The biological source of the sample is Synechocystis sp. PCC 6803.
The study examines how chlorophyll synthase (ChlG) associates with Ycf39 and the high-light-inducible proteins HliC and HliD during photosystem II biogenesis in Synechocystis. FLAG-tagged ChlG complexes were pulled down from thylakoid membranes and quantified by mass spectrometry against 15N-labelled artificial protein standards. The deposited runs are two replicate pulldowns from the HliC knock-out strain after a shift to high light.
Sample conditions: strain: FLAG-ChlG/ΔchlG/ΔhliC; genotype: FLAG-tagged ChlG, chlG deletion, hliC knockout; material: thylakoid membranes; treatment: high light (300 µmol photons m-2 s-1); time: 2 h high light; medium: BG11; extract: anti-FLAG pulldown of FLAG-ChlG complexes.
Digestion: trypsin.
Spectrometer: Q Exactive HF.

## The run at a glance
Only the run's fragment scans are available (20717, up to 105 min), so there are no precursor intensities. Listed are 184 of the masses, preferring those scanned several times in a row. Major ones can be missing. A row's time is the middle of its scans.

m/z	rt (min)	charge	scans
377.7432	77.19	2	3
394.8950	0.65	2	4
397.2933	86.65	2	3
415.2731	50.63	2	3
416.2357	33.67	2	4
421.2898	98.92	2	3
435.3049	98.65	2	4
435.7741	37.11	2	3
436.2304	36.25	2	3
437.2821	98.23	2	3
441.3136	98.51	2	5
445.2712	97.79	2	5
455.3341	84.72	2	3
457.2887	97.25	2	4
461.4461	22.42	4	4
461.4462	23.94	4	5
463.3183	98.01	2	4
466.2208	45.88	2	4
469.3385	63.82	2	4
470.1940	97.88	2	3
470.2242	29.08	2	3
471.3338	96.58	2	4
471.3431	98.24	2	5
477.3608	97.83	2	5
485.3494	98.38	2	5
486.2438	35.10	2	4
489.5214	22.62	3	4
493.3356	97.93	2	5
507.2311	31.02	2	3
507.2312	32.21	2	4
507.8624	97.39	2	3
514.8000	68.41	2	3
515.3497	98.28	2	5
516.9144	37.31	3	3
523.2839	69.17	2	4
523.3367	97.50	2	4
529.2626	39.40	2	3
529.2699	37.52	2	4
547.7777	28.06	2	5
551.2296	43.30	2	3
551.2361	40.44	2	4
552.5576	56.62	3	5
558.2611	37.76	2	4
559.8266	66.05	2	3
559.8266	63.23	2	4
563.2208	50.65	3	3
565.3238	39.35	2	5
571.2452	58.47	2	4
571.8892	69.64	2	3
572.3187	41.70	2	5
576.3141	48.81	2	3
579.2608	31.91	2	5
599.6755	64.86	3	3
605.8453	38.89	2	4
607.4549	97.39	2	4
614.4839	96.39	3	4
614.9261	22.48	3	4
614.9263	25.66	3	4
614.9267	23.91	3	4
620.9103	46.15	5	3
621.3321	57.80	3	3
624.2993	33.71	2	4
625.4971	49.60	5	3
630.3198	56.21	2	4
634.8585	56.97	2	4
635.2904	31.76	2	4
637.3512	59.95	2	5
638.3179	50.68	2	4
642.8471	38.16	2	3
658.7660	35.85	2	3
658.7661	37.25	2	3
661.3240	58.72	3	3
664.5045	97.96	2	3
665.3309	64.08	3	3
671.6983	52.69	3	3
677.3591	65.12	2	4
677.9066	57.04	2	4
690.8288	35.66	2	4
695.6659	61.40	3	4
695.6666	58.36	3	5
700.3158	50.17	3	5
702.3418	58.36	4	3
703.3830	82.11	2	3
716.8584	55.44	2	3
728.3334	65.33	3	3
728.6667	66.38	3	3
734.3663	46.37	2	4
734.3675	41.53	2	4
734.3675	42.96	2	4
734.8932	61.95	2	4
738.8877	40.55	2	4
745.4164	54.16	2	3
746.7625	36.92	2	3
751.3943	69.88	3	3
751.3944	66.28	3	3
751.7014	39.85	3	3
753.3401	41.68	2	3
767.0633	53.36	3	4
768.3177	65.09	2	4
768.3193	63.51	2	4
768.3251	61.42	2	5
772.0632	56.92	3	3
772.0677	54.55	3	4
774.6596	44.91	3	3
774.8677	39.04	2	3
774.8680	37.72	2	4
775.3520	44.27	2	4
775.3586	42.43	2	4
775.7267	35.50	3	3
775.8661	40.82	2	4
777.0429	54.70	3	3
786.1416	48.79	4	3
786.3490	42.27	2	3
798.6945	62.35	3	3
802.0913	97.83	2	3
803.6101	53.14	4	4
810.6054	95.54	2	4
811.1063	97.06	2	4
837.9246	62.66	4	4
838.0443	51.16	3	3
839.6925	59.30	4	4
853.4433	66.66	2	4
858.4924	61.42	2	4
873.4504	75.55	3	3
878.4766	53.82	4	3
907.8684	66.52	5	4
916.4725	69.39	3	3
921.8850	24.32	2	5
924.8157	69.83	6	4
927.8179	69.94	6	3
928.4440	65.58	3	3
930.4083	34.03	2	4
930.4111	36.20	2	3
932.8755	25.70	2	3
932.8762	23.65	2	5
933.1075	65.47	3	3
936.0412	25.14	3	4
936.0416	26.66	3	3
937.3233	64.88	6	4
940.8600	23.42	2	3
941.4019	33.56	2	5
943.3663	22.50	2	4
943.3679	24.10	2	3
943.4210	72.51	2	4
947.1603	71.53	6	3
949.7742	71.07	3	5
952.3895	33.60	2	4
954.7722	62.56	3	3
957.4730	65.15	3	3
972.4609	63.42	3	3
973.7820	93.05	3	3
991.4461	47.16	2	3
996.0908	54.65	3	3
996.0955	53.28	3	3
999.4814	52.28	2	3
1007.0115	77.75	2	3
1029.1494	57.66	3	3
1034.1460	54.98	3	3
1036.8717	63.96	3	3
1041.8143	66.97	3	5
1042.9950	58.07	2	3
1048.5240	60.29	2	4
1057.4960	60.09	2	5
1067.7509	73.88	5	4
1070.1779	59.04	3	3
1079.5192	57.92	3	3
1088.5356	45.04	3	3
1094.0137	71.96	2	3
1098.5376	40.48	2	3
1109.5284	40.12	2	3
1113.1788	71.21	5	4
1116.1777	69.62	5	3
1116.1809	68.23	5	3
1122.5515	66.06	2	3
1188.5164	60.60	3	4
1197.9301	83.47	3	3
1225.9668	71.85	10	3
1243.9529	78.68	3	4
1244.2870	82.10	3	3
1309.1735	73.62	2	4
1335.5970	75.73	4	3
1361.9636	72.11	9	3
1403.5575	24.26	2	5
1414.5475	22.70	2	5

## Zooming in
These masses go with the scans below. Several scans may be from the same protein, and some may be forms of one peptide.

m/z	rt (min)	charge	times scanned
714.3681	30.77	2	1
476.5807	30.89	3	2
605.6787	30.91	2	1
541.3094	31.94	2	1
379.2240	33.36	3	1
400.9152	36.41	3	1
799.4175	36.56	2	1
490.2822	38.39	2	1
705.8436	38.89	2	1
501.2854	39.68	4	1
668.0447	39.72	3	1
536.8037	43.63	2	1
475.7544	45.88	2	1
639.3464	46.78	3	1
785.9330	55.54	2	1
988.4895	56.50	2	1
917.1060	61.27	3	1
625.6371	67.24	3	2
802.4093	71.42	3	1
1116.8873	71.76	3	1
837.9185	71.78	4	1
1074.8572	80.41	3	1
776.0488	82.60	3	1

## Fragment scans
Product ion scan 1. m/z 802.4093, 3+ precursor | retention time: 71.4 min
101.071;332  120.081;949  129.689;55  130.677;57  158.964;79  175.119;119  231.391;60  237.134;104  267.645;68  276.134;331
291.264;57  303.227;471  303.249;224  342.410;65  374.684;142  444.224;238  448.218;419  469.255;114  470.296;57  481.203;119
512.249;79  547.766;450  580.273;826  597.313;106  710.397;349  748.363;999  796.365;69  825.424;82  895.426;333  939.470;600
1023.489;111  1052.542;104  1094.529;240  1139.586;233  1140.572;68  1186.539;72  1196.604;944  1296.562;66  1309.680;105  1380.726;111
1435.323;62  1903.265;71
Putative peptide: unidentified

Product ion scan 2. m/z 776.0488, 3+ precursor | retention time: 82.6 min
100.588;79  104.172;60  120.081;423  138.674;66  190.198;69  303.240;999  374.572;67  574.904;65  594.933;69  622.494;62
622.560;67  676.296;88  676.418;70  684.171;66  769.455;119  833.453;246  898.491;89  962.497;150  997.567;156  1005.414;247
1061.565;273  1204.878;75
Putative peptide: VM(ox)SNDLVDDFIVEGDM(ox)LILR
Confidence: 90%
From: Transcription regulator LexA (lexA, P73722)
Interpreted peaks: 120.08 F immonium, 676.30 b6, 769.46 y7-64, 833.45 y7, 962.50 y8, 997.57 y9-64, 1005.41 b9, 1061.57 y9

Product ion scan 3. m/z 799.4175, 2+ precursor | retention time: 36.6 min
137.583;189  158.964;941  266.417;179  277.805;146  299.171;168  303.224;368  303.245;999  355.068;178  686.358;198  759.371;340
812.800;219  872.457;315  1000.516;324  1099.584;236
Putative peptide: LANAEVQLQEAQQR
Confidence: 90%
From: Slr1276 protein (slr1276, P74188)
Interpreted peaks: 299.17 b3, 759.37 y6, 872.46 y7, 1000.52 y8, 1099.58 y9

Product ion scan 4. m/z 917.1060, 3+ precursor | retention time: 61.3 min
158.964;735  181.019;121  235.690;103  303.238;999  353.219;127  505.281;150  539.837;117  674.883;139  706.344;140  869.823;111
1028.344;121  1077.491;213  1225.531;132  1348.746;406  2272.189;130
Putative peptide: TPEEVWVAGASGNLLM(ox)SQDGGQTWAK picked at isotope +1
Confidence: 60%
Not ruled out: something unlisted (40%)
From: Photosystem II assembly lipoprotein Ycf48 (ycf48, P73069), if the peptide is right
Interpreted peaks: 505.28 y4, 1077.49 y10

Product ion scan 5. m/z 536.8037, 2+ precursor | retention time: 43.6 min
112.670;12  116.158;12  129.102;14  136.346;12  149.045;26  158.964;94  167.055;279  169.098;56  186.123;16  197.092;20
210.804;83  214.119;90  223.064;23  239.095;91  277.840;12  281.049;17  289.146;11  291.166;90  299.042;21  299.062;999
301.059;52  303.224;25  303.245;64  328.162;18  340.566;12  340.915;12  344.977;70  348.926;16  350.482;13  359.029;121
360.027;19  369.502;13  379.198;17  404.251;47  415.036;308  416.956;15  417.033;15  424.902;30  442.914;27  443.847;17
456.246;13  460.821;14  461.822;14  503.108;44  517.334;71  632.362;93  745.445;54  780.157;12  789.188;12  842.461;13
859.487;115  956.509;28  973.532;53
Putative peptide: VNNLDLLGSK
Confidence: 99%
From: Single-stranded DNA-binding protein 1 (ssb, Q55499)
Interpreted peaks: 129.10 y1-18, 186.12 a2, 197.09 b2-17, 214.12 b2, 291.17 y3, 328.16 b3, 404.25 y4, 456.25 internal-NLDL, 517.33 y5, 632.36 y6, 745.45 y7, 842.46 y8-17, 859.49 y8, 956.51 y9-17, 973.53 y9

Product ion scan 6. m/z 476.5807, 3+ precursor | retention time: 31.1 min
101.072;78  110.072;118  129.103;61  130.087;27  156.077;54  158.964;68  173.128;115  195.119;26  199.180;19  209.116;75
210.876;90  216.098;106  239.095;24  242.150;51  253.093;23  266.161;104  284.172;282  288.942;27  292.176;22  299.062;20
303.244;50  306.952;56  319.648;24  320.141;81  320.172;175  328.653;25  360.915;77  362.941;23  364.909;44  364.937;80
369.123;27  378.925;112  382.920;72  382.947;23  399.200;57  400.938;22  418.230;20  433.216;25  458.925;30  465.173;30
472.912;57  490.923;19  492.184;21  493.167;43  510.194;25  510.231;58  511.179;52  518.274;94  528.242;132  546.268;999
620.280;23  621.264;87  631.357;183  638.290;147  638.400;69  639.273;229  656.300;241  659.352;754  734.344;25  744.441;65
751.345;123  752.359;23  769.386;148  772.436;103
Putative peptide: RYPELLQEDHK
Confidence: 99%
From: Small ribosomal subunit protein uS3 (rpsC, P73314)
Interpreted peaks: 101.07 Q immonium, 110.07 H immonium, 129.10 y1-18, 130.09 y1-17, 209.12 b3(2+), 242.15 internal-LQ, 253.09 internal-DH, 266.16 y2-18, 284.17 y2, 292.18 a2, 319.65 y5-18(2+), 320.14 y5-17(2+), 320.17 b2, 328.65 y5(2+), 399.20 y3, 510.19 internal-QEDH, 510.23 y4-18, 518.27 a4, 528.24 y4, 546.27 b4, 631.36 a5, 638.29 y5-18, 639.27 y5-17, 656.30 y5, 659.35 b5, 744.44 a6, 752.36 y6-17, 769.39 y6, 772.44 b6

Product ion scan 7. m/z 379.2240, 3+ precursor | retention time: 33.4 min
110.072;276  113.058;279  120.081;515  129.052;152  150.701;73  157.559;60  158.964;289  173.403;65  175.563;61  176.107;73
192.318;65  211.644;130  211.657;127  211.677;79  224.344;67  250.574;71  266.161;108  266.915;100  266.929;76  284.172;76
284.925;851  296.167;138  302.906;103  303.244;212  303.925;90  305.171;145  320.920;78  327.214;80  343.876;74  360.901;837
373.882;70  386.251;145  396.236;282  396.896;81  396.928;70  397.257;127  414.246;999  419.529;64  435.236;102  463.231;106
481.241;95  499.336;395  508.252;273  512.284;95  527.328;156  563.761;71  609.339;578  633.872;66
Putative peptide: RGISLPDIHK
Confidence: 99%
From: Large ribosomal subunit protein bL9 (rplI, P42352)
Interpreted peaks: 110.07 H immonium, 266.16 y2-18, 284.17 y2, 296.17 y5-18(2+), 305.17 y5(2+), 327.21 b3, 386.25 a4, 396.24 b4-18, 397.26 y3, 414.25 b4, 463.23 internal-PDIH, 499.34 a5, 512.28 y4, 527.33 b5, 609.34 y5

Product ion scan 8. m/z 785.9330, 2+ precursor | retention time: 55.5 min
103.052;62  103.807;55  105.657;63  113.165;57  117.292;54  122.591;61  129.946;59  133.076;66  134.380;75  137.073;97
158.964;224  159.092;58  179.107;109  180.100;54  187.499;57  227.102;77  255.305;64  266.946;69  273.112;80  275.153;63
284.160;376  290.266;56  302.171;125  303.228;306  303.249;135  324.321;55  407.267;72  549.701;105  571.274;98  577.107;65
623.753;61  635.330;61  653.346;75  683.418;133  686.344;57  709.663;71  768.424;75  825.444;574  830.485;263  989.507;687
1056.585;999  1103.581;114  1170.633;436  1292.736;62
Putative peptide: TSLVNPEFPVNVVR
Confidence: 90%
From: Slr1276 protein (slr1276, P74188)
Interpreted peaks: 284.16 b3-18, 302.17 b3, 683.42 y6, 830.49 y7, 1056.59 y9, 1170.63 y10

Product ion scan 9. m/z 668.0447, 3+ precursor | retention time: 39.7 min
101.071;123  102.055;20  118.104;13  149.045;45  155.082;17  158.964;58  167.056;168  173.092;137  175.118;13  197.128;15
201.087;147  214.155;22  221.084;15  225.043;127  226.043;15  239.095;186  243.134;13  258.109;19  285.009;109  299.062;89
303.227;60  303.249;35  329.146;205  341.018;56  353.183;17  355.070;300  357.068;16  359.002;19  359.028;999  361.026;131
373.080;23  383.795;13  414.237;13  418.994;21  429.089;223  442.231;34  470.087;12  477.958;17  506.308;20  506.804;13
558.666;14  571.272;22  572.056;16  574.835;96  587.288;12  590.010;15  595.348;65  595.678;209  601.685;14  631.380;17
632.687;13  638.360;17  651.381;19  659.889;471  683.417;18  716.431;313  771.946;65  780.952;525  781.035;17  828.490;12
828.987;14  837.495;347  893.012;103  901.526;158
Putative peptide: AEQIELGIHTARPGVVVGR
Confidence: 99%
From: Small ribosomal subunit protein uS3 (rpsC, P73314)
Interpreted peaks: 101.07 Q immonium, 102.06 E immonium, 155.08 internal-PG, 173.09 a2, 175.12 y1, 201.09 b2, 243.13 internal-IE, 258.11 internal-EQ, 329.15 b3, 414.24 a4, 442.23 b4, 506.31 y10(2+), 558.67 y16(3+), 571.27 b5, 574.84 y11(2+), 631.38 y12(2+), 651.38 y13-17(2+), 659.89 y13(2+), 683.42 y7, 716.43 y14(2+), 771.95 y15-18(2+), 780.95 y15(2+), 828.49 y16-18(2+), 828.99 y16-17(2+), 837.50 y16(2+), 893.01 y17-17(2+), 901.53 y17(2+)

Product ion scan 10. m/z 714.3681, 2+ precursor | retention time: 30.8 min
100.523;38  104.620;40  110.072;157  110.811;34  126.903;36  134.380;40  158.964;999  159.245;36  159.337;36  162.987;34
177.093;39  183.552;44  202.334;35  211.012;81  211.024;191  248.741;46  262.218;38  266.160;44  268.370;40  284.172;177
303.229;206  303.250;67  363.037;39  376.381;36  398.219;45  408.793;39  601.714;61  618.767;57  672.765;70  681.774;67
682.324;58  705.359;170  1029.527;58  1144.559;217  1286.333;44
Putative peptide: RYPELLQEDHK
Confidence: 60%
Not ruled out: something unlisted (40%)
From: Small ribosomal subunit protein uS3 (rpsC, P73314), if the peptide is right
Interpreted peaks: 110.07 H immonium, 266.16 y2-18, 284.17 y2, 705.36 prec-18(2+), 1029.53 b8, 1144.56 b9

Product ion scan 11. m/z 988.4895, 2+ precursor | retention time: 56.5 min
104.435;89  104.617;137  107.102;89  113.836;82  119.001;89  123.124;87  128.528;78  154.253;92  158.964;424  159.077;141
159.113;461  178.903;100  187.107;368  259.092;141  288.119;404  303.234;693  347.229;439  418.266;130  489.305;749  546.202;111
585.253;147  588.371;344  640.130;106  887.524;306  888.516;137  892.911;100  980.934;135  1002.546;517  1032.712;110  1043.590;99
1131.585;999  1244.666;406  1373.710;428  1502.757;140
Putative peptide: SVTGEEEIEDGELVAASIK
Confidence: 99%
From: Transcription regulator LexA (lexA, P73722)
Interpreted peaks: 159.08 internal-TG, 159.11 a2, 187.11 b2, 259.09 internal-EE, 288.12 internal-TGE, 347.23 y3, 418.27 y4, 489.31 y5, 585.25 b6-18, 588.37 y6, 887.52 y9, 1002.55 y10, 1131.59 y11, 1244.67 y12, 1373.71 y13, 1502.76 y14

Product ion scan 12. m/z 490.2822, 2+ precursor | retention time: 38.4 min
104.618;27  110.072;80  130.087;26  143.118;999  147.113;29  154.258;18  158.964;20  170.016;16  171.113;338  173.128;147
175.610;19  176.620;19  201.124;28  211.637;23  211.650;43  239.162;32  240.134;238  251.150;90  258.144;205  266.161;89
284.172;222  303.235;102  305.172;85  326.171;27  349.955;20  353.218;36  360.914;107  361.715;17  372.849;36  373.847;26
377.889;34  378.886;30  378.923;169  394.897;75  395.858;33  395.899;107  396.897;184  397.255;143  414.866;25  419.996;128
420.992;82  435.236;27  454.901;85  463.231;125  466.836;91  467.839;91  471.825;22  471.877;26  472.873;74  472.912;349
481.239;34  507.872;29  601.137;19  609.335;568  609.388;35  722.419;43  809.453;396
Against scan 7, the neutral mass is about 156.10 Da lighter. Recurring here: that scan's y2, y3, y5 and y5(2+). Shifted by that mass: scan 7's b3 to 171.11 (b2 here), b4 to 258.14 (b3 here).
Putative peptide: GISLPDIHK
Confidence: 99%
From: Large ribosomal subunit protein bL9 (rplI, P42352)
Interpreted peaks: 110.07 H immonium, 130.09 y1-17, 143.12 a2, 147.11 y1, 171.11 b2, 173.13 internal-IS-28, 201.12 internal-IS, 240.13 b3-18, 251.15 internal-IH, 258.14 b3, 266.16 y2-18, 284.17 y2, 305.17 y5(2+), 326.17 internal-LPD, 353.22 b4-18, 361.72 y6(2+), 397.26 y3, 463.23 internal-PDIH, 609.34 y5, 722.42 y6, 809.45 y7

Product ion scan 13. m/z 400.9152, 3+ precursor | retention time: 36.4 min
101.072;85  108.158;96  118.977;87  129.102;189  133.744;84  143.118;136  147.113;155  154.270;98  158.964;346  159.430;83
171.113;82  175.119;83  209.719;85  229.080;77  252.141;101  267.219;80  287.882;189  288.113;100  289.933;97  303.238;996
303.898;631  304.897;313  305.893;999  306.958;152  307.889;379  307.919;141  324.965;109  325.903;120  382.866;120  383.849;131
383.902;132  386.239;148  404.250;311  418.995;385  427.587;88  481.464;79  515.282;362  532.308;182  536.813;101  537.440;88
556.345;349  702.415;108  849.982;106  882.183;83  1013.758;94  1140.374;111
Putative peptide: KGSLIGIQGSLK
Confidence: 99%
From: Single-stranded DNA-binding protein 1 (ssb, Q55499)
Interpreted peaks: 101.07 Q immonium, 129.10 y1-18, 147.11 y1, 386.24 b4, 404.25 y4, 515.28 y5-17, 532.31 y5, 556.35 b6, 702.42 y7

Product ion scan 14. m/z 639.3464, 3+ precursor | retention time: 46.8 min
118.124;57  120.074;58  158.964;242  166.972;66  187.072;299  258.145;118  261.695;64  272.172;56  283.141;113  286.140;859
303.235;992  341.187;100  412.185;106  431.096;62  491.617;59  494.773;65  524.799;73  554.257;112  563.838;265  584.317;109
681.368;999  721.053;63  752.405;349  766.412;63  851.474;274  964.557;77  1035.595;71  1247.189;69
Putative peptide: GEVIPGQEAAIVAPPSQPR
Confidence: 99%
From: Small ribosomal subunit protein uS3 (rpsC, P73314)
Interpreted peaks: 187.07 b2, 258.15 a3, 272.17 y2, 283.14 internal-PGQ, 286.14 b3, 341.19 y6(2+), 412.19 internal-PGQE, 554.26 internal-PGQEAA, 584.32 y5, 752.41 y7, 851.47 y8, 964.56 y9, 1035.60 y10

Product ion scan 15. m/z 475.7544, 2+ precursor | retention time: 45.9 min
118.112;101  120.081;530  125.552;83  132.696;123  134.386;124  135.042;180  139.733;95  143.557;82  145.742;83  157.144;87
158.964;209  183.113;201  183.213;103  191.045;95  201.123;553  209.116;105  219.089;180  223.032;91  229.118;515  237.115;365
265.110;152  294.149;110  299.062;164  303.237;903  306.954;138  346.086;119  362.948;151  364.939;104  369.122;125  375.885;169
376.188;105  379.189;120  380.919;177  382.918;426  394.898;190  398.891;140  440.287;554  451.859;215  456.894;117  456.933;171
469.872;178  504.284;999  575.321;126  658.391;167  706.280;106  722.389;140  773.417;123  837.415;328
Putative peptide: IDFAPLM(ox)K
Confidence: 99%
From: Transcription regulator LexA (lexA, P73722)
Interpreted peaks: 120.08 F immonium, 201.12 a2, 229.12 b2, 294.15 y2, 376.19 b3, 440.29 y4-64, 504.28 y4, 575.32 y5, 658.39 y6-64, 722.39 y6, 773.42 y7-64, 837.42 y7

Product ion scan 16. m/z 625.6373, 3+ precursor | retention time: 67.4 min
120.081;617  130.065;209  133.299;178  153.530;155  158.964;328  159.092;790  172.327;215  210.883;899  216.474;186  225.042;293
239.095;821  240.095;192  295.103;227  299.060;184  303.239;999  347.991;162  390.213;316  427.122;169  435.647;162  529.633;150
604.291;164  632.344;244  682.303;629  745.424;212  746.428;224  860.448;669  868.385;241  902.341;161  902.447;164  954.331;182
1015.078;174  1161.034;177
Putative peptide: KDEPPDWFDLEIWGK
Confidence: 90%
From: Single-stranded DNA-binding protein 1 (ssb, Q55499)
Interpreted peaks: 120.08 F immonium, 159.09 W immonium, 390.21 y3, 632.34 y5, 682.30 b6, 745.42 y6, 860.45 y7, 868.39 b7

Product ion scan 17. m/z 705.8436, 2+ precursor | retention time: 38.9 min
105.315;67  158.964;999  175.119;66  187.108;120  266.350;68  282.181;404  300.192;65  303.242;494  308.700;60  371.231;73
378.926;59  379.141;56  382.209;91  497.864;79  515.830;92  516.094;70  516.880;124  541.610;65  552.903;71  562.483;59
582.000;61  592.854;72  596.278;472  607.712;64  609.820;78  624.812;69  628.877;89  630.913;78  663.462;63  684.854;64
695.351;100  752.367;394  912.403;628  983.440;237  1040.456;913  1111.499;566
Putative peptide: VSLAGAC(cam)GVGGYGSR
Confidence: 99%
From: Keratin, type II cytoskeletal 5 (KRT5, P13647, Homo sapiens) (or a close relative), a common contaminant
Interpreted peaks: 175.12 y1, 187.11 b2, 282.18 b3-18, 300.19 b3, 371.23 b4, 596.28 y6, 695.35 y7, 752.37 y8, 912.40 y9, 983.44 y10, 1040.46 y11, 1111.50 y12

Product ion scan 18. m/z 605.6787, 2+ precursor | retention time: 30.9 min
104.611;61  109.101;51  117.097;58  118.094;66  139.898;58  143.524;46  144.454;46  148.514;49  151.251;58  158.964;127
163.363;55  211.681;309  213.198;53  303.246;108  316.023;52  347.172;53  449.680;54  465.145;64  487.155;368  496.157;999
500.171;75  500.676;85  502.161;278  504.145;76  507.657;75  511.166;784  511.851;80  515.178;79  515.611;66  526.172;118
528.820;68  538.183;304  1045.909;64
Putative peptide: no peptide assigned

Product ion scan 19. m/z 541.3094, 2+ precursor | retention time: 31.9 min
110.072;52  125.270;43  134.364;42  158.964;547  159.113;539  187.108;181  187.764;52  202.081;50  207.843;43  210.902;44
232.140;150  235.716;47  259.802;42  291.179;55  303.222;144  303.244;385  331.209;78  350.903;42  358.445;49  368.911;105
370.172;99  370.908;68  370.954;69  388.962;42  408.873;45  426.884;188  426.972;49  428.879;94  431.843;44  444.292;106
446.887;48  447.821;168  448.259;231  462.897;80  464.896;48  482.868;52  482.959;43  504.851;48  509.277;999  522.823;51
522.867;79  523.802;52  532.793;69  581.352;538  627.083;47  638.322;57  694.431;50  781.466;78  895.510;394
Putative peptide: SVNSIHLVGR
Confidence: 99%
From: Single-stranded DNA-binding protein 1 (ssb, Q55499)
Interpreted peaks: 110.07 H immonium, 159.11 a2, 187.11 b2, 202.08 internal-NS, 232.14 y2, 291.18 y5(2+), 331.21 y3, 370.17 b4-18, 444.29 y4, 448.26 y8(2+), 532.79 prec-17(2+), 581.35 y5, 638.32 b6, 694.43 y6, 781.47 y7, 895.51 y8

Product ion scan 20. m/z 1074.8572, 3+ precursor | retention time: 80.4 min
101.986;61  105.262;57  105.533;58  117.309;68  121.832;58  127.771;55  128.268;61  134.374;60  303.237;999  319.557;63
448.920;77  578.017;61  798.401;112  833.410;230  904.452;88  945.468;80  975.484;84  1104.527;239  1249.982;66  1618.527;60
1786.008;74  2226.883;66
Putative peptide: QVGEAEAIFGTVTTQEVADAVEAATNQSLDR picked at isotope +2
Confidence: 55%
Not ruled out: something unlisted (45%)
From: Large ribosomal subunit protein bL9 (rplI, P42352), if the peptide is right
Interpreted peaks: 798.40 b8, 833.41 y7, 904.45 y8, 945.47 b9, 975.48 y9, 1104.53 y10

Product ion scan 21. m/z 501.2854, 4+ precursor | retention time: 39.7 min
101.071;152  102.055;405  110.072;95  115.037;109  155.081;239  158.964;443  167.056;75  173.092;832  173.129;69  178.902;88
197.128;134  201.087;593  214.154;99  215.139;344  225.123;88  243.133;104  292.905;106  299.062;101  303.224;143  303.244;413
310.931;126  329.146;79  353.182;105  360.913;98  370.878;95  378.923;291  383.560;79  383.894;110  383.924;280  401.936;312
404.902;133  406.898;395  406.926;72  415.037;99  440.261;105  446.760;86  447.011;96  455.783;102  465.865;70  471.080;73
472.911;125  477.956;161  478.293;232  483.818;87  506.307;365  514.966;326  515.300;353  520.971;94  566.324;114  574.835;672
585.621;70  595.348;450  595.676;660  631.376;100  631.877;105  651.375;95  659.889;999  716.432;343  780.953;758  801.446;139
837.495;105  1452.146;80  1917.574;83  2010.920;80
The same neutral mass as scan 9, in a different charge state and at about the same time. Recurring here: scan 9's b3, y10(2+), y11(2+), y12(2+), y13(2+), y14(2+), y15(2+) and y16(2+).
Putative peptide: AEQIELGIHTARPGVVVGR
Confidence: 99%
From: Small ribosomal subunit protein uS3 (rpsC, P73314)
Interpreted peaks: 101.07 Q immonium, 102.06 E immonium, 110.07 H immonium, 155.08 internal-PG, 173.09 a2, 201.09 b2, 215.14 internal-IE-28, 225.12 internal-IE-18, 243.13 internal-IE, 329.15 b3, 383.56 y11(3+), 383.89 y11(3+)+i, 440.26 y13(3+), 455.78 y9(2+), 477.96 y14(3+), 478.29 y14(3+)+i, 506.31 y10(2+), 520.97 y15(3+), 566.32 y11-17(2+), 574.84 y11(2+), 631.38 y12(2+), 631.88 y12(2+)+i, 651.38 y13-17(2+), 659.89 y13(2+), 716.43 y14(2+), 780.95 y15(2+), 837.50 y16(2+)

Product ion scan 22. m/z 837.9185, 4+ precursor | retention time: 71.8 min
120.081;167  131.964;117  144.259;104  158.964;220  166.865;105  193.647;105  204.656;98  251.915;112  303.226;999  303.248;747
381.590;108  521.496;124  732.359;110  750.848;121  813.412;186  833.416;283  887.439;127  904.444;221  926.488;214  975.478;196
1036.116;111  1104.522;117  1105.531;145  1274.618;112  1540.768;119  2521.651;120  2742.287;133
Putative peptide: KQVGEAEAIFGTVTTQEVADAVEAATNQSLDR
Confidence: 90%
From: Large ribosomal subunit protein bL9 (rplI, P42352)
Interpreted peaks: 120.08 F immonium, 732.36 y6, 813.41 b8, 904.44 y8, 926.49 b9, 975.48 y9, 1104.52 y10, 1105.53 y10+i, 1274.62 y12

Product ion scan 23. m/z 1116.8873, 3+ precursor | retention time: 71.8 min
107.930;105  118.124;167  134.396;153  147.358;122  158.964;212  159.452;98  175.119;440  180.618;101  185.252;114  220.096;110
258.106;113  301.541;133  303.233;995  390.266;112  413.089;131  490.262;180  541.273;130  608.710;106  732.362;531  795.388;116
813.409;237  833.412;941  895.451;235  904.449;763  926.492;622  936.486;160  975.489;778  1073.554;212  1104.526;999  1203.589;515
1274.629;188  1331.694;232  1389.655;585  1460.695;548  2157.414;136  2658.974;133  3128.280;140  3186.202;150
Same neutral mass as scan 22, in a different charge state and at about the same time. The peaks in common include scan 22's b8, b9, y6, y8, y9, y10 and y12.
Putative peptide: KQVGEAEAIFGTVTTQEVADAVEAATNQSLDR
Confidence: 90%
From: Large ribosomal subunit protein bL9 (rplI, P42352)
Interpreted peaks: 175.12 y1, 258.11 internal-QE, 490.26 y4, 732.36 y6, 813.41 b8, 833.41 y7, 895.45 b17(2+), 904.45 y8, 926.49 b9, 975.49 y9, 1073.55 b10, 1104.53 y10, 1203.59 y11, 1274.63 y12, 1389.66 y13, 1460.70 y14

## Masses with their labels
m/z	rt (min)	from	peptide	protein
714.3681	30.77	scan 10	RYPELLQEDHK (uncertain)	rpsC, if the peptide is right
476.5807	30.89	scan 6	RYPELLQEDHK	rpsC
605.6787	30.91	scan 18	unknown	-
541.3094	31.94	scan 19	SVNSIHLVGR	ssb
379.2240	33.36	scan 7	RGISLPDIHK	rplI
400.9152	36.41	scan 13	KGSLIGIQGSLK	ssb
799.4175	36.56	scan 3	LANAEVQLQEAQQR	Slr1276 protein (P74188)
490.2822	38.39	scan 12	GISLPDIHK	rplI
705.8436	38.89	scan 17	VSLAGAC(cam)GVGGYGSR	KRT5 of Homo sapiens (or a close relative), a contaminant
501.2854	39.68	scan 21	AEQIELGIHTARPGVVVGR	rpsC
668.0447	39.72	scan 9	AEQIELGIHTARPGVVVGR	rpsC
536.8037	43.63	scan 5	VNNLDLLGSK	ssb
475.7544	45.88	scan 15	IDFAPLM(ox)K	lexA
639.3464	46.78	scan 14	GEVIPGQEAAIVAPPSQPR	rpsC
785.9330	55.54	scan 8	TSLVNPEFPVNVVR	Slr1276 protein (P74188)
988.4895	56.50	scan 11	SVTGEEEIEDGELVAASIK	lexA
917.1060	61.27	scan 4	TPEEVWVAGASGNLLM(ox)SQDGGQTWAK picked at isotope +1 (uncertain)	ycf48, if the peptide is right
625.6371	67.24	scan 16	KDEPPDWFDLEIWGK	ssb
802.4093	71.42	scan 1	unknown	-
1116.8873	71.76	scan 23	KQVGEAEAIFGTVTTQEVADAVEAATNQSLDR	rplI
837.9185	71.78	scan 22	KQVGEAEAIFGTVTTQEVADAVEAATNQSLDR	rplI
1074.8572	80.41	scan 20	QVGEAEAIFGTVTTQEVADAVEAATNQSLDR picked at isotope +2 (uncertain)	rplI, if the peptide is right
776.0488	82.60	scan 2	VM(ox)SNDLVDDFIVEGDM(ox)LILR	lexA

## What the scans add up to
- Scans 2, 11 and 15: 3 peptides of Transcription regulator LexA (lexA, P73722). These scans cover residues 98-105 and 114-152 of its 203 residues.
- Scans 3 and 8: 2 peptides of Slr1276 protein (slr1276, P74188). These scans cover residues 91-104 and 198-211 of its 275 residues.
- Scans 5, 13, 16 and 19: 4 peptides of Single-stranded DNA-binding protein 1 (ssb, Q55499). These scans cover residues 2-11, 41-55, 66-77 and 97-106 of its 121 residues.
- Scans 6, 9, 14 and 21: 3 peptides of Small ribosomal subunit protein uS3 (rpsC, P73314). These scans cover residues 28-38, 61-79 and 207-225 of its 240 residues. Scan 10 may belong here too.
- Scans 7, 12, 22 and 23: 3 peptides of Large ribosomal subunit protein bL9 (rplI, P42352). These scans cover residues 86-127 of its 152 residues. Scan 20 may belong here too.